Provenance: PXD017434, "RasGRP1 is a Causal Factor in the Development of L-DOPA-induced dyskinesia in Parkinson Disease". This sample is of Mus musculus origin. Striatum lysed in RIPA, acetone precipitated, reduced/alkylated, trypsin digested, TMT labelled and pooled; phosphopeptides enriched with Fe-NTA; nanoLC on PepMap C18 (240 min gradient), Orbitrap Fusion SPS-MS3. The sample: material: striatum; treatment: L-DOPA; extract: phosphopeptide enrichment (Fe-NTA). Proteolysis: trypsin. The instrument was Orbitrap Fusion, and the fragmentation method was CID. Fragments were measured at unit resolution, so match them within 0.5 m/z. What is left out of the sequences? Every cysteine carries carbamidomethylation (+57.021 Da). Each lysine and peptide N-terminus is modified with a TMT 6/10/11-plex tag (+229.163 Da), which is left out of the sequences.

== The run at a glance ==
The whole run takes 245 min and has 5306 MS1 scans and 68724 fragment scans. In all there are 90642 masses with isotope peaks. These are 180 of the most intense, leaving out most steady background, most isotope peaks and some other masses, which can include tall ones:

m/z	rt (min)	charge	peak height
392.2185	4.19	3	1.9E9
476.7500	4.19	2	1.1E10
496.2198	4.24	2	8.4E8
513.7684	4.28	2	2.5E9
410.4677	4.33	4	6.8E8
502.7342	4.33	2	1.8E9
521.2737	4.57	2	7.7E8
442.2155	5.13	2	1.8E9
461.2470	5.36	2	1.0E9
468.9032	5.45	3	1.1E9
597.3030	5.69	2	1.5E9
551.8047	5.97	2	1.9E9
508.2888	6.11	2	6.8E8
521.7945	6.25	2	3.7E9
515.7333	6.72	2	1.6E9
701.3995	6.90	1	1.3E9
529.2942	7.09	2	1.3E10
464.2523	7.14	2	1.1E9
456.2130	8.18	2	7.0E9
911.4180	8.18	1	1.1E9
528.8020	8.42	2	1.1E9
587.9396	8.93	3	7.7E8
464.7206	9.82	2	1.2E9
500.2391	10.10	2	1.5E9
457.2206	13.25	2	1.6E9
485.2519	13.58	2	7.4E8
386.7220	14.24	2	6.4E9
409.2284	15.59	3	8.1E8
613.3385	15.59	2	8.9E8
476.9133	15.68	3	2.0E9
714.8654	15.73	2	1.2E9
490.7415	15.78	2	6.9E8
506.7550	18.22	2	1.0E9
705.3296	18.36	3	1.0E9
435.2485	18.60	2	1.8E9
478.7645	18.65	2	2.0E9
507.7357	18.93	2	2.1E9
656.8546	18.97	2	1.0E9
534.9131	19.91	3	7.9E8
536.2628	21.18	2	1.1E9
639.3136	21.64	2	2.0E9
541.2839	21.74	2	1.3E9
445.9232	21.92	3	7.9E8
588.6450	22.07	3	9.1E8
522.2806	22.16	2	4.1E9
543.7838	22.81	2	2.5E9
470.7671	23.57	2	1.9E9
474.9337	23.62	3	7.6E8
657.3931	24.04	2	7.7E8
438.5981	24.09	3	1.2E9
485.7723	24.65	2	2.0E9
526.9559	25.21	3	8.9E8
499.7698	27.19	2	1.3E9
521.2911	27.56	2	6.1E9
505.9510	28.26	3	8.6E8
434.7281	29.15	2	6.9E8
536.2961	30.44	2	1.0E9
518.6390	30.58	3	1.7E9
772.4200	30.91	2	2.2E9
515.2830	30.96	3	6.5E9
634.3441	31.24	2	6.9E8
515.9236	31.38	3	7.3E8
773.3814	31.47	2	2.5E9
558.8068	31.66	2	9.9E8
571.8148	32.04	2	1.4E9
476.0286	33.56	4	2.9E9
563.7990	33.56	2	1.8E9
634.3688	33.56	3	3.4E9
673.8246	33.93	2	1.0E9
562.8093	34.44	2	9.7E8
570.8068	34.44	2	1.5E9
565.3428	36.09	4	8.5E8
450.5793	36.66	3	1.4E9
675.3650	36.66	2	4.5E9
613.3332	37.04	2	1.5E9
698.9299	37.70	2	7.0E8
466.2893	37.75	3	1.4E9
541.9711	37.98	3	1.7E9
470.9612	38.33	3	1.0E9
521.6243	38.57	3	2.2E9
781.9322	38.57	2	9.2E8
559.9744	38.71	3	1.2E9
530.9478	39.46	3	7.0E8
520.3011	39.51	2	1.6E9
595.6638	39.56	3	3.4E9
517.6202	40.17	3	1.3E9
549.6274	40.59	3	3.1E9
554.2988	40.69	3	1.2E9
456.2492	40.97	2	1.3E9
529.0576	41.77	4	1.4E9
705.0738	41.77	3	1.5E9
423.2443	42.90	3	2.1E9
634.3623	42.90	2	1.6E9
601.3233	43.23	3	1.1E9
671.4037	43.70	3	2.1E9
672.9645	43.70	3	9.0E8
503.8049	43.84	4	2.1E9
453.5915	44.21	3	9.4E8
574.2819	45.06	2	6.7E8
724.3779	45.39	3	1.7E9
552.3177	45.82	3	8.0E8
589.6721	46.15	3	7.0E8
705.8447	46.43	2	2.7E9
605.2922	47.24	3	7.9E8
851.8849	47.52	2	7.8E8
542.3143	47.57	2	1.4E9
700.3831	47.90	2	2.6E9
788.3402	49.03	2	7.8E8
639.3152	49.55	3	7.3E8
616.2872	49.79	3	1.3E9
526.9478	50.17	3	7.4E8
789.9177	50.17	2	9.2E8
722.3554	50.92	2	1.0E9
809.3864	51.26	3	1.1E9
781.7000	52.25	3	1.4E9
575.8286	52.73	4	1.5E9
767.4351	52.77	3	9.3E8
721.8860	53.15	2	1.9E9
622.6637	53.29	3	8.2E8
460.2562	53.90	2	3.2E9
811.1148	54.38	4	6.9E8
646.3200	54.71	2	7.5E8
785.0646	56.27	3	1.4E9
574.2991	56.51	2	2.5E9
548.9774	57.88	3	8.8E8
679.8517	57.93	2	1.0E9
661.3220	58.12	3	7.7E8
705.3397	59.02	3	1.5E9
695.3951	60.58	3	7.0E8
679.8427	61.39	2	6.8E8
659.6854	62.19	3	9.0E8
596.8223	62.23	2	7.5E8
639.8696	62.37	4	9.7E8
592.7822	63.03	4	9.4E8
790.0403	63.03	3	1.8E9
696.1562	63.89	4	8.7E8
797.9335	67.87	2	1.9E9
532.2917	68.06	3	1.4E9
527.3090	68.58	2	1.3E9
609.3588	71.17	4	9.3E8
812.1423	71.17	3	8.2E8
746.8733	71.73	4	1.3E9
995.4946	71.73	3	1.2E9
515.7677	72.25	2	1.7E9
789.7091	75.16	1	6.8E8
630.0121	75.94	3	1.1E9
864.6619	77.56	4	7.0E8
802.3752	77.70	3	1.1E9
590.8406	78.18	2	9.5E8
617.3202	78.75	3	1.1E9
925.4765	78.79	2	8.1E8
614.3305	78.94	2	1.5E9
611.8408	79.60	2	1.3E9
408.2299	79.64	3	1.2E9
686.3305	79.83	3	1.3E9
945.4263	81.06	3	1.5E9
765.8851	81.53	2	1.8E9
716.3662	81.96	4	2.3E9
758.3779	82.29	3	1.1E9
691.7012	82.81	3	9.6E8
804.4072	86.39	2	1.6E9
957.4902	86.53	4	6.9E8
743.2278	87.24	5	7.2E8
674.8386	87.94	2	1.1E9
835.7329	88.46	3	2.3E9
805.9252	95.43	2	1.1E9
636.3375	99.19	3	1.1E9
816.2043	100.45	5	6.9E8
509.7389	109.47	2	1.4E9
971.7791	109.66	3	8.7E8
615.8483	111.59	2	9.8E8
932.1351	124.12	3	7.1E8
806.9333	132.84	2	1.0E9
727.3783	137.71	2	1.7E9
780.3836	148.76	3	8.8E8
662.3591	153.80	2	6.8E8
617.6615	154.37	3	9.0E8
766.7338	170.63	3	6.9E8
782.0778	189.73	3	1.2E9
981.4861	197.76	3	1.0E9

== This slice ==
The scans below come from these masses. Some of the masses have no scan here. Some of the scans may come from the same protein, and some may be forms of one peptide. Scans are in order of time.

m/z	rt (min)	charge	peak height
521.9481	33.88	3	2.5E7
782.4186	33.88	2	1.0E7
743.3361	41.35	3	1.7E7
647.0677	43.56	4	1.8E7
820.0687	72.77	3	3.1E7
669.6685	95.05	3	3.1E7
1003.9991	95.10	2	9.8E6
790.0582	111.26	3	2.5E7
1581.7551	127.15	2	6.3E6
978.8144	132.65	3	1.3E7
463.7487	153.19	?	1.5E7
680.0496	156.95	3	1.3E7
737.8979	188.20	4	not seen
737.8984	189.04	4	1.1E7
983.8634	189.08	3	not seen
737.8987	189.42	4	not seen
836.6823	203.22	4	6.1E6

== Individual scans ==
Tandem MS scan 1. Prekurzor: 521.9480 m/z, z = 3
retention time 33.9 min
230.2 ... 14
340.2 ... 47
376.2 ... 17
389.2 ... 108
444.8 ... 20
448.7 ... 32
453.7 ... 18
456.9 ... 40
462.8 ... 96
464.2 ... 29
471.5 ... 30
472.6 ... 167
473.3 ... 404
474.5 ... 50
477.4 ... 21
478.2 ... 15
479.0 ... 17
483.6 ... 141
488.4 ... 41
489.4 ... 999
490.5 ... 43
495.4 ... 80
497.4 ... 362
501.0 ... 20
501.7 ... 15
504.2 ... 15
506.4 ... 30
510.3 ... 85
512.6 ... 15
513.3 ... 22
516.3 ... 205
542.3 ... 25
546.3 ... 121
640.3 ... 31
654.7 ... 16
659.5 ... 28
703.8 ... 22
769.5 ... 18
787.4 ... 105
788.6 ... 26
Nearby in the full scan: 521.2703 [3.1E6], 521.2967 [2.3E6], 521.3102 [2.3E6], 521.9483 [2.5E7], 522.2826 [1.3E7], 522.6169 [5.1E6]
Fragment ions: 376.2 = y1, 473.3 = y2, 640.3 = y3, 389.2 = y4++, 659.5 = b4, 787.4 = b5, 462.8 = b6++, 542.3 = y3-H3PO4, 340.2 = y4-H3PO4++, 489.4 = parent-H3PO4+++, 516.3 = parent-H2O+++, 474.5 = y2 isotope, 788.6 = b5 isotope
Rank 1: LQTSQHS[Phospho]PK
Est. probability: 0.99
Runners-up: nothing close
Protein: IQ motif and SEC7 domain-containing protein 3 (Iqsec3, Q3TES0)

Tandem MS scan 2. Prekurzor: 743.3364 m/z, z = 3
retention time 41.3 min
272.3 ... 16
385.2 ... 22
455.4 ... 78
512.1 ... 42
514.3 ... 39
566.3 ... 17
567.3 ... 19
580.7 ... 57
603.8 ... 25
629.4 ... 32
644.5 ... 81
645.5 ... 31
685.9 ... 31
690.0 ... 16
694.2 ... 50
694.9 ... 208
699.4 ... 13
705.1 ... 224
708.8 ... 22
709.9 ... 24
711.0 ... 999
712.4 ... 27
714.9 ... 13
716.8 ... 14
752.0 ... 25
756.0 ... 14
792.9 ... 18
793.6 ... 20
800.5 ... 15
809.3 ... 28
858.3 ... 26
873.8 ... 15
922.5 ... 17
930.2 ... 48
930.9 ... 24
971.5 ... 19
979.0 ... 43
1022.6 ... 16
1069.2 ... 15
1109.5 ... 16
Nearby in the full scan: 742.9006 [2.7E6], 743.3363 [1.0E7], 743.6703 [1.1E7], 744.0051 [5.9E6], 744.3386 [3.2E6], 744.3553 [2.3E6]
Fragment ions: 385.2 = y3, 514.3 = y4, 629.4 = y5, 603.8 = y10++, 644.5 = b5, 971.5 = y9-H3PO4, 694.2 = b12-H3PO4++, 809.3 = b14-H3PO4++, 930.2 = b16-H3PO4++, 711.0 = parent-H3PO4+++, 645.5 = b5 isotope
Rank 1: QGGGDHQIHSAS[Phospho]DDEIPR
Est. probability: 0.50
Runners-up: QGGGDHQIHS[Phospho]ASDDEIPR 0.50
The doubt is over which residue is modified.
Protein: BTB/POZ domain-containing protein 8 (Btbd8, D3YUB6)

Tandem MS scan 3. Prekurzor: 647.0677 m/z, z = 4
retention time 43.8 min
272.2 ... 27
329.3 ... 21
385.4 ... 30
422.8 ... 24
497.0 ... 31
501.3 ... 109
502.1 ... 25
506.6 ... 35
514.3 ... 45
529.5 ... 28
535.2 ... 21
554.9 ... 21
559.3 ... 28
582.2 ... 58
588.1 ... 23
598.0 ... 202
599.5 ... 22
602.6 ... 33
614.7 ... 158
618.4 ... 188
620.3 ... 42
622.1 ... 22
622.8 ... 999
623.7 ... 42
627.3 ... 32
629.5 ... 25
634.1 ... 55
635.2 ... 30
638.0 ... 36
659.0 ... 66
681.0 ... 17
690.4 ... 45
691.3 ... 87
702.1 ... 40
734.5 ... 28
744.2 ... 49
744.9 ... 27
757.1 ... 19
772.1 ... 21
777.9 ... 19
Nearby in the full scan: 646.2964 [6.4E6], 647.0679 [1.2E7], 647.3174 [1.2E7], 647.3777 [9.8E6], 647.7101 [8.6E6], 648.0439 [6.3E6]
Fragment ions: 272.2 = y2, 385.4 = y3, 514.3 = y4, 629.5 = y5, 501.3 = b6++, 690.4 = b9++, 614.7 = b13+++, 554.9 = y10-H3PO4++, 618.4 = y17-H2O+++, 622.8 = parent-H3PO4++++
Rank 1: KQGGGDHQIHSAS[Phospho]DDEIPR
Est. probability: 0.55
Runners-up: KQGGGDHQIHS[Phospho]ASDDEIPR 0.45
The doubt is over which residue is modified.
Protein: BTB/POZ domain-containing protein 8 (Btbd8, D3YUB6)

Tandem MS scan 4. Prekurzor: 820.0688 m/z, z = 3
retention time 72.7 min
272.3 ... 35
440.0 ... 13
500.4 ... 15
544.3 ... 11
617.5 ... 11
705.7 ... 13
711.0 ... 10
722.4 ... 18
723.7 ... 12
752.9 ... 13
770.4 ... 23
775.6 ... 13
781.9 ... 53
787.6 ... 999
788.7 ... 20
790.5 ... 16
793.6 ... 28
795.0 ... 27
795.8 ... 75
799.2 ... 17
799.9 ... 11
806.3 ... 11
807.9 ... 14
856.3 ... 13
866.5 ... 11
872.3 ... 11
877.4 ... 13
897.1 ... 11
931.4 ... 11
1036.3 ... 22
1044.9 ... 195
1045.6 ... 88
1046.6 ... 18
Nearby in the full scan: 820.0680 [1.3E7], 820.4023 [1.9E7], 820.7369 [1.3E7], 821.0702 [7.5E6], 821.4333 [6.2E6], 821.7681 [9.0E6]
Fragment ions: 272.3 = y2, 1044.9 = b18-H3PO4++, 787.6 = parent-H3PO4+++
Rank 1: AQAPELQQEEERPGAVGS[Phospho]PR
Est. probability: 0.90
Runners-up: nothing close
Protein: IQ motif and SEC7 domain-containing protein 3 (Iqsec3, Q3TES0)

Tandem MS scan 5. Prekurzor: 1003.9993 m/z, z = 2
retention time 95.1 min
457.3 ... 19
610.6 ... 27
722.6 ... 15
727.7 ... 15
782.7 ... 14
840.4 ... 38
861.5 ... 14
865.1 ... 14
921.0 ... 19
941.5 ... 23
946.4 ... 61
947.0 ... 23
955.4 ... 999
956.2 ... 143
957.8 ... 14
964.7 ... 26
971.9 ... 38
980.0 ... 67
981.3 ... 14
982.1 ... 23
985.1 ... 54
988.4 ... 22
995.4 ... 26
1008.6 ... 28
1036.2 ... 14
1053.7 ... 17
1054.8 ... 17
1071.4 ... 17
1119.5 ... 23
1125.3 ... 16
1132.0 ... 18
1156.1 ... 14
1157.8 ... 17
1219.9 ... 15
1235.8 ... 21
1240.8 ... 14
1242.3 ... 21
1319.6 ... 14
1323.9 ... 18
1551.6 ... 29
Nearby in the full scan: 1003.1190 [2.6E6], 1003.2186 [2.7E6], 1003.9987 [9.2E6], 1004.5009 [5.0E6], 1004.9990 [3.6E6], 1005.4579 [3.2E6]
Fragment ions: 955.4 = parent-H3PO4++
Rank 1: VQPHGS[Phospho]LEQCWK
Est. probability: 0.90
Runners-up: nothing close
Protein: Histamine H3 receptor (Hrh3, P58406)

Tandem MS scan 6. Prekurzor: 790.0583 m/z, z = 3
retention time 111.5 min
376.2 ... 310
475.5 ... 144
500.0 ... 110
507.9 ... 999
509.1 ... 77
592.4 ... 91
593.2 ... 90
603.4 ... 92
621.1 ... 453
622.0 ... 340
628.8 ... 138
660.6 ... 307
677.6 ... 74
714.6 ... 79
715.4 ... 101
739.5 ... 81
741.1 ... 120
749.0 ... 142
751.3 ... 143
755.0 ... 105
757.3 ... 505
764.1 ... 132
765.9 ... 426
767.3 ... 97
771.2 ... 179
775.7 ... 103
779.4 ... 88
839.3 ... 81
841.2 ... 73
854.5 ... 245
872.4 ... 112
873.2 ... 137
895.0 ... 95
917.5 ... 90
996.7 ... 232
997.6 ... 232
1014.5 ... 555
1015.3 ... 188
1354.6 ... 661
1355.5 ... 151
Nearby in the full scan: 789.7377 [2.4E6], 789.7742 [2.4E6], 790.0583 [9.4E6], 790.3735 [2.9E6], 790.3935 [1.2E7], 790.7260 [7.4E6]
Fragment ions: 376.2 = y1, 475.5 = y2, 603.4 = y3, 660.6 = y4, 917.5 = y6, 1014.5 = y7, 507.9 = y7++, 749.0 = y12++, 872.4 = b5, 621.1 = b9++, 1354.6 = b10, 628.8 = b10-H3PO4++, 677.6 = b11-H3PO4++, 996.7 = y7-H2O or b16++, 757.3 = parent-H3PO4+++, 1015.3 = y7 isotope, 1355.5 = b10 isotope
Rank 1: SLDS[Phospho]CPSQGLPQEGQVK
Est. probability: 0.50
Runners-up: S[Phospho]LDSCPSQGLPQEGQVK 0.45
The doubt is over which residue is modified.
Protein: BTB/POZ domain-containing protein 8 (Btbd8, D3YUB6)

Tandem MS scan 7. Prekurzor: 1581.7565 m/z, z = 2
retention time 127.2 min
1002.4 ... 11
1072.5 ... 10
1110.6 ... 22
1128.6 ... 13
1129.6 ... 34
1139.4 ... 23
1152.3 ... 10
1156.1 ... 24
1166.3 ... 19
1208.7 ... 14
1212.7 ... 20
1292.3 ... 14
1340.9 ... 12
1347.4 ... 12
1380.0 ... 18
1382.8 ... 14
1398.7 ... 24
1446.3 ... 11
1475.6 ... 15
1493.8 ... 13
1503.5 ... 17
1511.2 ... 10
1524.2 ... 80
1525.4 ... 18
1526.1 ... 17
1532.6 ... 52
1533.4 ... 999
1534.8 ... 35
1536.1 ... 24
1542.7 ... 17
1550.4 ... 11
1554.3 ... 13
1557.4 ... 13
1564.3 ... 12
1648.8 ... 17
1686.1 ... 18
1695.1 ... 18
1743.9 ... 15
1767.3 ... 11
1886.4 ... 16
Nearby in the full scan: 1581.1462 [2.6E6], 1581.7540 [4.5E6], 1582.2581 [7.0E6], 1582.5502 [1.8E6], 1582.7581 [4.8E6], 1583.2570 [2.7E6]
Fragment ions: 1110.6 = b8-H2O
Rank 1: AFYGSEEDEAKGPGS[Phospho]EEAATAALPAR
Est. probability: 0.30
Runners-up: AFYGSEEDEAKGPGSEEAAT[Phospho]AALPAR 0.15; AFYGS[Phospho]EEDEAKGPGSEEAATAALPAR 0.10
The doubt is over which residue is modified.
Protein: AP-3 complex subunit beta-2 (Ap3b2, Q9JME5), if the peptide is right

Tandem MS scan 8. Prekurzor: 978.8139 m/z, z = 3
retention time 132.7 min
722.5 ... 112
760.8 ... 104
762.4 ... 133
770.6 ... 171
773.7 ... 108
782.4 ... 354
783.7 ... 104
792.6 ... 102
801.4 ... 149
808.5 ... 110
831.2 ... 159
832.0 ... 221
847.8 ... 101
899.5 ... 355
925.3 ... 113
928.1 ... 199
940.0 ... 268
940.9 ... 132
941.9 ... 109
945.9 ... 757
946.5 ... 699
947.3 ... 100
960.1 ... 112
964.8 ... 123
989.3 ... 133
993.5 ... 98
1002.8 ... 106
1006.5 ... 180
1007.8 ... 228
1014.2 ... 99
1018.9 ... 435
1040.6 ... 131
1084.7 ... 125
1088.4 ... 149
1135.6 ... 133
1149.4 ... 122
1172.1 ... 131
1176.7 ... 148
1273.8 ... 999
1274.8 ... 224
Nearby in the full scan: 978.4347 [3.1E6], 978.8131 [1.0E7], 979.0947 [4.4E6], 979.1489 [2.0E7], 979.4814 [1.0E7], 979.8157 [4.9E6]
Fragment ions: 792.6 = y4, 1176.7 = y8, 1273.8 = y9, 770.6 = y11++, 1018.9 = y16++, 964.8 = b16++, 801.4 = b6-H3PO4, 782.4 = b13-H3PO4++, 831.2 = b14-H3PO4++ or b13++, 899.5 = b6 or b15-H2O++, 1006.5 = y6 or b17-H2O++, 945.9 = parent-H3PO4+++, 1274.8 = y9 isotope
Rank 1: QS[Phospho]STADAPEAQHEPGITITEWK
Est. probability: 0.35
Runners-up: QSS[Phospho]TADAPEAQHEPGITITEWK 0.35; QSST[Phospho]ADAPEAQHEPGITITEWK 0.20
The doubt is over which residue is modified.
Protein: Phosphorylase b kinase regulatory subunit beta (Phkb, Q7TSH2)

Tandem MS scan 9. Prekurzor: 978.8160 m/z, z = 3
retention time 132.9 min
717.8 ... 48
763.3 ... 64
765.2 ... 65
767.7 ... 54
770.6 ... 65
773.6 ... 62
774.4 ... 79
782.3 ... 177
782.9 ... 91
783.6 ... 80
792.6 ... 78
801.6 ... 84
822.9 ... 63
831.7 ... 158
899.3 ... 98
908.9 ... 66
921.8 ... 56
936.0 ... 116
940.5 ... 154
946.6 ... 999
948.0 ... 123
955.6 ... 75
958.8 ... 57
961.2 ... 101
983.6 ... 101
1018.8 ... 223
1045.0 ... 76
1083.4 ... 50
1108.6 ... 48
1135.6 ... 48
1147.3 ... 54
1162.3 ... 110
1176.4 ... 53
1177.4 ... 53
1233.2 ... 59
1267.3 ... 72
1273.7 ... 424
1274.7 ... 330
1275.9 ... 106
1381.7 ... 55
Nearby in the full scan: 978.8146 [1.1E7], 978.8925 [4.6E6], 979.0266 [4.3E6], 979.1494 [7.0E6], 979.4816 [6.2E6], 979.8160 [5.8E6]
Fragment ions: 1273.7 = y9, 770.6 = y11++, 1018.8 = y16++, 1162.3 = y19++, 899.3 = b6, 1267.3 = b10, 831.7 = b13++, 774.4 = y4-H2O, 782.3 = b13-H3PO4++, 946.6 = parent-H3PO4+++, 1274.7 = y9 isotope
Rank 1: QSS[Phospho]TADAPEAQHEPGITITEWK
Est. probability: 0.35
Runners-up: QS[Phospho]STADAPEAQHEPGITITEWK 0.35; QSST[Phospho]ADAPEAQHEPGITITEWK 0.20
The doubt is over which residue is modified.
Protein: Phosphorylase b kinase regulatory subunit beta (Phkb, Q7TSH2)

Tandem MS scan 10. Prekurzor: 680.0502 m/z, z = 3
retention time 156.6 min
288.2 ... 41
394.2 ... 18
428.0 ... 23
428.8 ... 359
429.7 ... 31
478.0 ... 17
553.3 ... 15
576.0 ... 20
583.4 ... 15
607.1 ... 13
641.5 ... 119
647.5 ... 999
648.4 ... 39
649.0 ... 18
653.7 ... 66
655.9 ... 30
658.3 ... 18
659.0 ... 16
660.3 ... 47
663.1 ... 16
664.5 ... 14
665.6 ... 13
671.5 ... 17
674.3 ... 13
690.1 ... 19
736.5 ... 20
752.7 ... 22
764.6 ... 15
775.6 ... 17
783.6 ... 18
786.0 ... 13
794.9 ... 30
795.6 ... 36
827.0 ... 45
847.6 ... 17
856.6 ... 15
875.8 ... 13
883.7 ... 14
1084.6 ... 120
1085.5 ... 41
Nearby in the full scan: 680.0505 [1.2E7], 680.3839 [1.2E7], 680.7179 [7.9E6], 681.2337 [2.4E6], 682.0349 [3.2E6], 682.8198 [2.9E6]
Fragment ions: 288.2 = y2, 660.3 = y6, 1084.6 = y10, 428.8 = b4-H3PO4++, 827.0 = b12-H3PO4++, 647.5 = parent-H3PO4+++, 1085.5 = y10 isotope
Rank 1: SKLS[Phospho]PVLDGVSELR
Est. probability: 0.80
Runners-up: nothing close
Protein: T-box brain protein 1 (Tbr1, Q64336), if the peptide is right

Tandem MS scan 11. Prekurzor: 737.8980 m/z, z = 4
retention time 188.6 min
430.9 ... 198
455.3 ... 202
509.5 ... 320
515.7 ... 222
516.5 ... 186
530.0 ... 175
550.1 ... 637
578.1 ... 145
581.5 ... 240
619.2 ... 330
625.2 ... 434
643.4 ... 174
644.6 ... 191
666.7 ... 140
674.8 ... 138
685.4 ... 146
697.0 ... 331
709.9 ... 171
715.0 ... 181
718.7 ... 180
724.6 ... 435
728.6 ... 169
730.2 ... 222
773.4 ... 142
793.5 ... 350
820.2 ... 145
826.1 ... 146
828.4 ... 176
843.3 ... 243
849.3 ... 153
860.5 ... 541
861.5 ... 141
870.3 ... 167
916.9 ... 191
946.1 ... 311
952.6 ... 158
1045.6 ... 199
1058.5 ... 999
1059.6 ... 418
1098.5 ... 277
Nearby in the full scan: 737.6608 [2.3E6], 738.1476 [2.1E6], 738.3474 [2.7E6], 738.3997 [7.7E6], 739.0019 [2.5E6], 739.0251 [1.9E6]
Fragment ions: 455.3 = y3, 730.2 = y6, 843.3 = y7, 1098.5 = y10, 849.3 = y16++, 946.1 = y18++, 773.4 = b5, 860.5 = b6, 1058.5 = b8, 861.5 = b6 isotope, 1059.6 = b8 isotope
Rank 1: TPVFVSPTPPPPPPPLPSALSTSS[Phospho]LR
Est. probability: 0.40
Runners-up: TPVFVSPTPPPPPPPLPSALSTS[Phospho]SLR 0.25; TPVFVSPTPPPPPPPLPSALST[Phospho]SSLR 0.10; TPVFVSPTPPPPPPPLPSALS[Phospho]TSSLR 0.10
The doubt is over which residue is modified.
Protein: Actin-binding protein WASF1 (Wasf1, Q8R5H6)

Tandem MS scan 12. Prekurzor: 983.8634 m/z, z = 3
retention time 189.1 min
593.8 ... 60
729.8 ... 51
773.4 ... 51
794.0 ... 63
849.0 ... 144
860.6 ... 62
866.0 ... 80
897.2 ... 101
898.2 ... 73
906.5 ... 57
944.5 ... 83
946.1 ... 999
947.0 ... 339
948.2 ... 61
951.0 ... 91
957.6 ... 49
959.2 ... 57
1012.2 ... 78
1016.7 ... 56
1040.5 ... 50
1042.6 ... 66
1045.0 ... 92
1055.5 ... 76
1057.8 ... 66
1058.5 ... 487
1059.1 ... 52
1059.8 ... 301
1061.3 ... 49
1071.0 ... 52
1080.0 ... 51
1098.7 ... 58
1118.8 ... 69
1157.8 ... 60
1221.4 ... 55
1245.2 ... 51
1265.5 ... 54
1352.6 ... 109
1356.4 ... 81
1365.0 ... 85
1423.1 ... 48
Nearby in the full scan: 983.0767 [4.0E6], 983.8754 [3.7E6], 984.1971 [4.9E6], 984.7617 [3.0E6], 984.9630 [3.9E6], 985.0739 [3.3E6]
Fragment ions: 1098.7 = y10, 849.0 = y16++, 946.1 = y18++, 773.4 = b5, 860.6 = b6, 957.6 = b7, 1058.5 = b8, 897.2 = y18-H3PO4++, 1045.0 = y20++ or b19-H2O++, 951.0 = parent-H3PO4+++
Rank 1: TPVFVSPTPPPPPPPLPSALS[Phospho]TSSLR with an M+1 precursor
Est. probability: 0.20
Runners-up: TPVFVSPTPPPPPPPLPSALSTS[Phospho]SLR with an M+1 precursor 0.20; TPVFVSPTPPPPPPPLPS[Phospho]ALSTSSLR with an M+1 precursor 0.20; TPVFVSPTPPPPPPPLPSALSTSS[Phospho]LR with an M+1 precursor 0.20
The doubt is over which residue is modified.
Protein: Actin-binding protein WASF1 (Wasf1, Q8R5H6), if the peptide is right

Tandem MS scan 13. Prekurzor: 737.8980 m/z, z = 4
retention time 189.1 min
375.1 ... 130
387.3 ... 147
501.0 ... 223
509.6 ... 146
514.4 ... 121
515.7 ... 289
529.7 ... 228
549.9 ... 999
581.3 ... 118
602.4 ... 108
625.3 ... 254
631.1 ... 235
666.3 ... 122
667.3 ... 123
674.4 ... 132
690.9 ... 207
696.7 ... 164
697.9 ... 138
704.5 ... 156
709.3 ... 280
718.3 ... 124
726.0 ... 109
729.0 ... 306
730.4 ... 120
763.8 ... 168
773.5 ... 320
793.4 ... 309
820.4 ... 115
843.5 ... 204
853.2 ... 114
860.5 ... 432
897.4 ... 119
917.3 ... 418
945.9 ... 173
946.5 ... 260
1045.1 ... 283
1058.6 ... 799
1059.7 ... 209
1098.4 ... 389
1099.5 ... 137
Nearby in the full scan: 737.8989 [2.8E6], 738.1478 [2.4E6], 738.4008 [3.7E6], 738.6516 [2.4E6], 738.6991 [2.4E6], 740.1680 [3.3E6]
Fragment ions: 375.1 = y3, 730.4 = y6, 843.5 = y7, 1098.4 = y10, 549.9 = y10++, 945.9 = y18++, 674.4 = b4, 773.5 = b5, 860.5 = b6, 1058.6 = b8, 625.3 = y5-H2O, 917.3 = b16-H2O++, 897.4 = y17++ or y8-NH3, 1059.7 = b8 isotope, 1099.5 = y10 isotope
Rank 1: TPVFVSPTPPPPPPPLPSALSTS[Phospho]SLR
Est. probability: 0.30
Runners-up: TPVFVSPTPPPPPPPLPSALS[Phospho]TSSLR 0.25; TPVFVSPTPPPPPPPLPSALSTSS[Phospho]LR 0.15; TPVFVSPTPPPPPPPLPSALST[Phospho]SSLR 0.15
The doubt is over which residue is modified.
Protein: Actin-binding protein WASF1 (Wasf1, Q8R5H6)

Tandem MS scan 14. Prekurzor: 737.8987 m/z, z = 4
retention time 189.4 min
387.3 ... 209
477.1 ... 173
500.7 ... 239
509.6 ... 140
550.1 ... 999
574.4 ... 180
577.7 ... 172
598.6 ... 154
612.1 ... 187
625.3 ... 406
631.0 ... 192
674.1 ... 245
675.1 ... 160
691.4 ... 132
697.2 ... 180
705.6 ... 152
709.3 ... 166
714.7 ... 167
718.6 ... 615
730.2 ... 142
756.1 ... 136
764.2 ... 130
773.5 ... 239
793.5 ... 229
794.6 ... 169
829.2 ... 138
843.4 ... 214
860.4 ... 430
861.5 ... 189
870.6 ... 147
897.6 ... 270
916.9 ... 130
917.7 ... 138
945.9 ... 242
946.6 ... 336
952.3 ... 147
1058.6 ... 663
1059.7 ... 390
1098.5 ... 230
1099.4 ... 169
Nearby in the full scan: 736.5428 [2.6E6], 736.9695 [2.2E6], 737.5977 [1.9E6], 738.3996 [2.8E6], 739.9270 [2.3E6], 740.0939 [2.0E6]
Fragment ions: 730.2 = y6, 843.4 = y7, 1098.5 = y10, 897.6 = y17++, 945.9 = y18++, 773.5 = b5, 860.4 = b6, 1058.6 = b8, 625.3 = y5-H2O, 861.5 = b6 isotope, 1059.7 = b8 isotope, 1099.4 = y10 isotope
Rank 1: TPVFVSPTPPPPPPPLPSALSTSS[Phospho]LR
Est. probability: 0.30
Runners-up: TPVFVSPTPPPPPPPLPSALSTS[Phospho]SLR 0.30; TPVFVSPTPPPPPPPLPSALS[Phospho]TSSLR 0.15; TPVFVSPTPPPPPPPLPSALST[Phospho]SSLR 0.15
The doubt is over which residue is modified.
Protein: Actin-binding protein WASF1 (Wasf1, Q8R5H6)

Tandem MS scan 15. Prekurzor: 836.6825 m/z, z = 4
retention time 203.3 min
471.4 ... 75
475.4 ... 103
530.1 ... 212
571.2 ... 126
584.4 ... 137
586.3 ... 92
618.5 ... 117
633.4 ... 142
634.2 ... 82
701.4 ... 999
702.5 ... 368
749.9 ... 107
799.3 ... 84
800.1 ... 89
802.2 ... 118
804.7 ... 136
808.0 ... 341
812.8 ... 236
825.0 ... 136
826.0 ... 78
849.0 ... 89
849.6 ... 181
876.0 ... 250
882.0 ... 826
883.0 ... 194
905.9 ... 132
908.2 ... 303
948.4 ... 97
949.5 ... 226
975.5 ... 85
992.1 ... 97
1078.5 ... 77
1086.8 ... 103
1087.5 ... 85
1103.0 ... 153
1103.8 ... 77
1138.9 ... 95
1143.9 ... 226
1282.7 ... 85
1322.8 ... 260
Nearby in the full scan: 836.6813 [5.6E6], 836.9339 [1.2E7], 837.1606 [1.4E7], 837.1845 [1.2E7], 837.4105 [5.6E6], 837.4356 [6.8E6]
Fragment ions: 825.0 = y10++, 975.5 = y14++, 882.0 = y22+++, 905.9 = y23+++, 701.4 = b5, 799.3 = b17-H3PO4++, 1087.5 = y16++ or y17-H3PO4++, 702.5 = b5 isotope
Rank 1: VEDGAGAAGDVGS[Phospho]ATAGPAQTLFKEEK
Est. probability: 0.45
Runners-up: VEDGAGAAGDVGSAT[Phospho]AGPAQTLFKEEK 0.30
The doubt is over which residue is modified.
Protein: Zinc finger and BTB domain containing 47 (Zbtb47, E9PZ11), if the peptide is right

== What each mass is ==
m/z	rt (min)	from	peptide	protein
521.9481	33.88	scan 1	LQTSQHS[Phospho]PK	Iqsec3
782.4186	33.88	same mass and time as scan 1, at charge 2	LQTSQHS[Phospho]PK	Iqsec3
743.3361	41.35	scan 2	QGGGDHQIHSAS[Phospho]DDEIPR (site uncertain)	Btbd8
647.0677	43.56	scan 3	KQGGGDHQIHSAS[Phospho]DDEIPR (site uncertain)	Btbd8
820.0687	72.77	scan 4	AQAPELQQEEERPGAVGS[Phospho]PR	Iqsec3
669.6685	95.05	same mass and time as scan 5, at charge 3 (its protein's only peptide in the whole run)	VQPHGS[Phospho]LEQCWK	Hrh3 (rests on one peptide)
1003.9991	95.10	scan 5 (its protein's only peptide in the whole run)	VQPHGS[Phospho]LEQCWK	Hrh3 (rests on one peptide)
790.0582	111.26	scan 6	SLDS[Phospho]CPSQGLPQEGQVK (site uncertain)	Btbd8
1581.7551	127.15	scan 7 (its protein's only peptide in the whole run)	AFYGSEEDEAKGPGS[Phospho]EEAATAALPAR (only a guess)	Ap3b2, if the peptide is right (rests on one peptide)
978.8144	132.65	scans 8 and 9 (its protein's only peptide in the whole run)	QSS[Phospho]TADAPEAQHEPGITITEWK (site uncertain)	Phkb (rests on one peptide)
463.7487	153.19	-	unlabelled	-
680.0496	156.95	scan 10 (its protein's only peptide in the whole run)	SKLS[Phospho]PVLDGVSELR (uncertain)	Tbr1, if the peptide is right (rests on one peptide)
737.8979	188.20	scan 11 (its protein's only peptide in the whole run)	TPVFVSPTPPPPPPPLPSALSTSS[Phospho]LR (site uncertain)	Wasf1 (rests on one peptide)
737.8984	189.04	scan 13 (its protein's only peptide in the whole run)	TPVFVSPTPPPPPPPLPSALSTS[Phospho]SLR (site uncertain)	Wasf1 (rests on one peptide)
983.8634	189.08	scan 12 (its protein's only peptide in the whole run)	TPVFVSPTPPPPPPPLPSALS[Phospho]TSSLR with an M+1 precursor (only a guess)	Wasf1, if the peptide is right (rests on one peptide)
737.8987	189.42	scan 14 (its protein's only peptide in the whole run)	TPVFVSPTPPPPPPPLPSALSTSS[Phospho]LR (site uncertain)	Wasf1 (rests on one peptide)
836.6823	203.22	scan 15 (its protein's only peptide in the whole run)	VEDGAGAAGDVGS[Phospho]ATAGPAQTLFKEEK (only a guess)	Zbtb47, if the peptide is right (rests on one peptide)

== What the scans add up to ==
- Scans 1 and 4: 2 peptides of IQ motif and SEC7 domain-containing protein 3 (Iqsec3, Q3TES0). These scans cover residues 239-258 and 1049-1057 of its 1195 residues.
- Scans 2, 3 and 6: 3 peptides of BTB/POZ domain-containing protein 8 (Btbd8, D3YUB6). These scans cover residues 1285-1303 and 1563-1579 of its 1751 residues.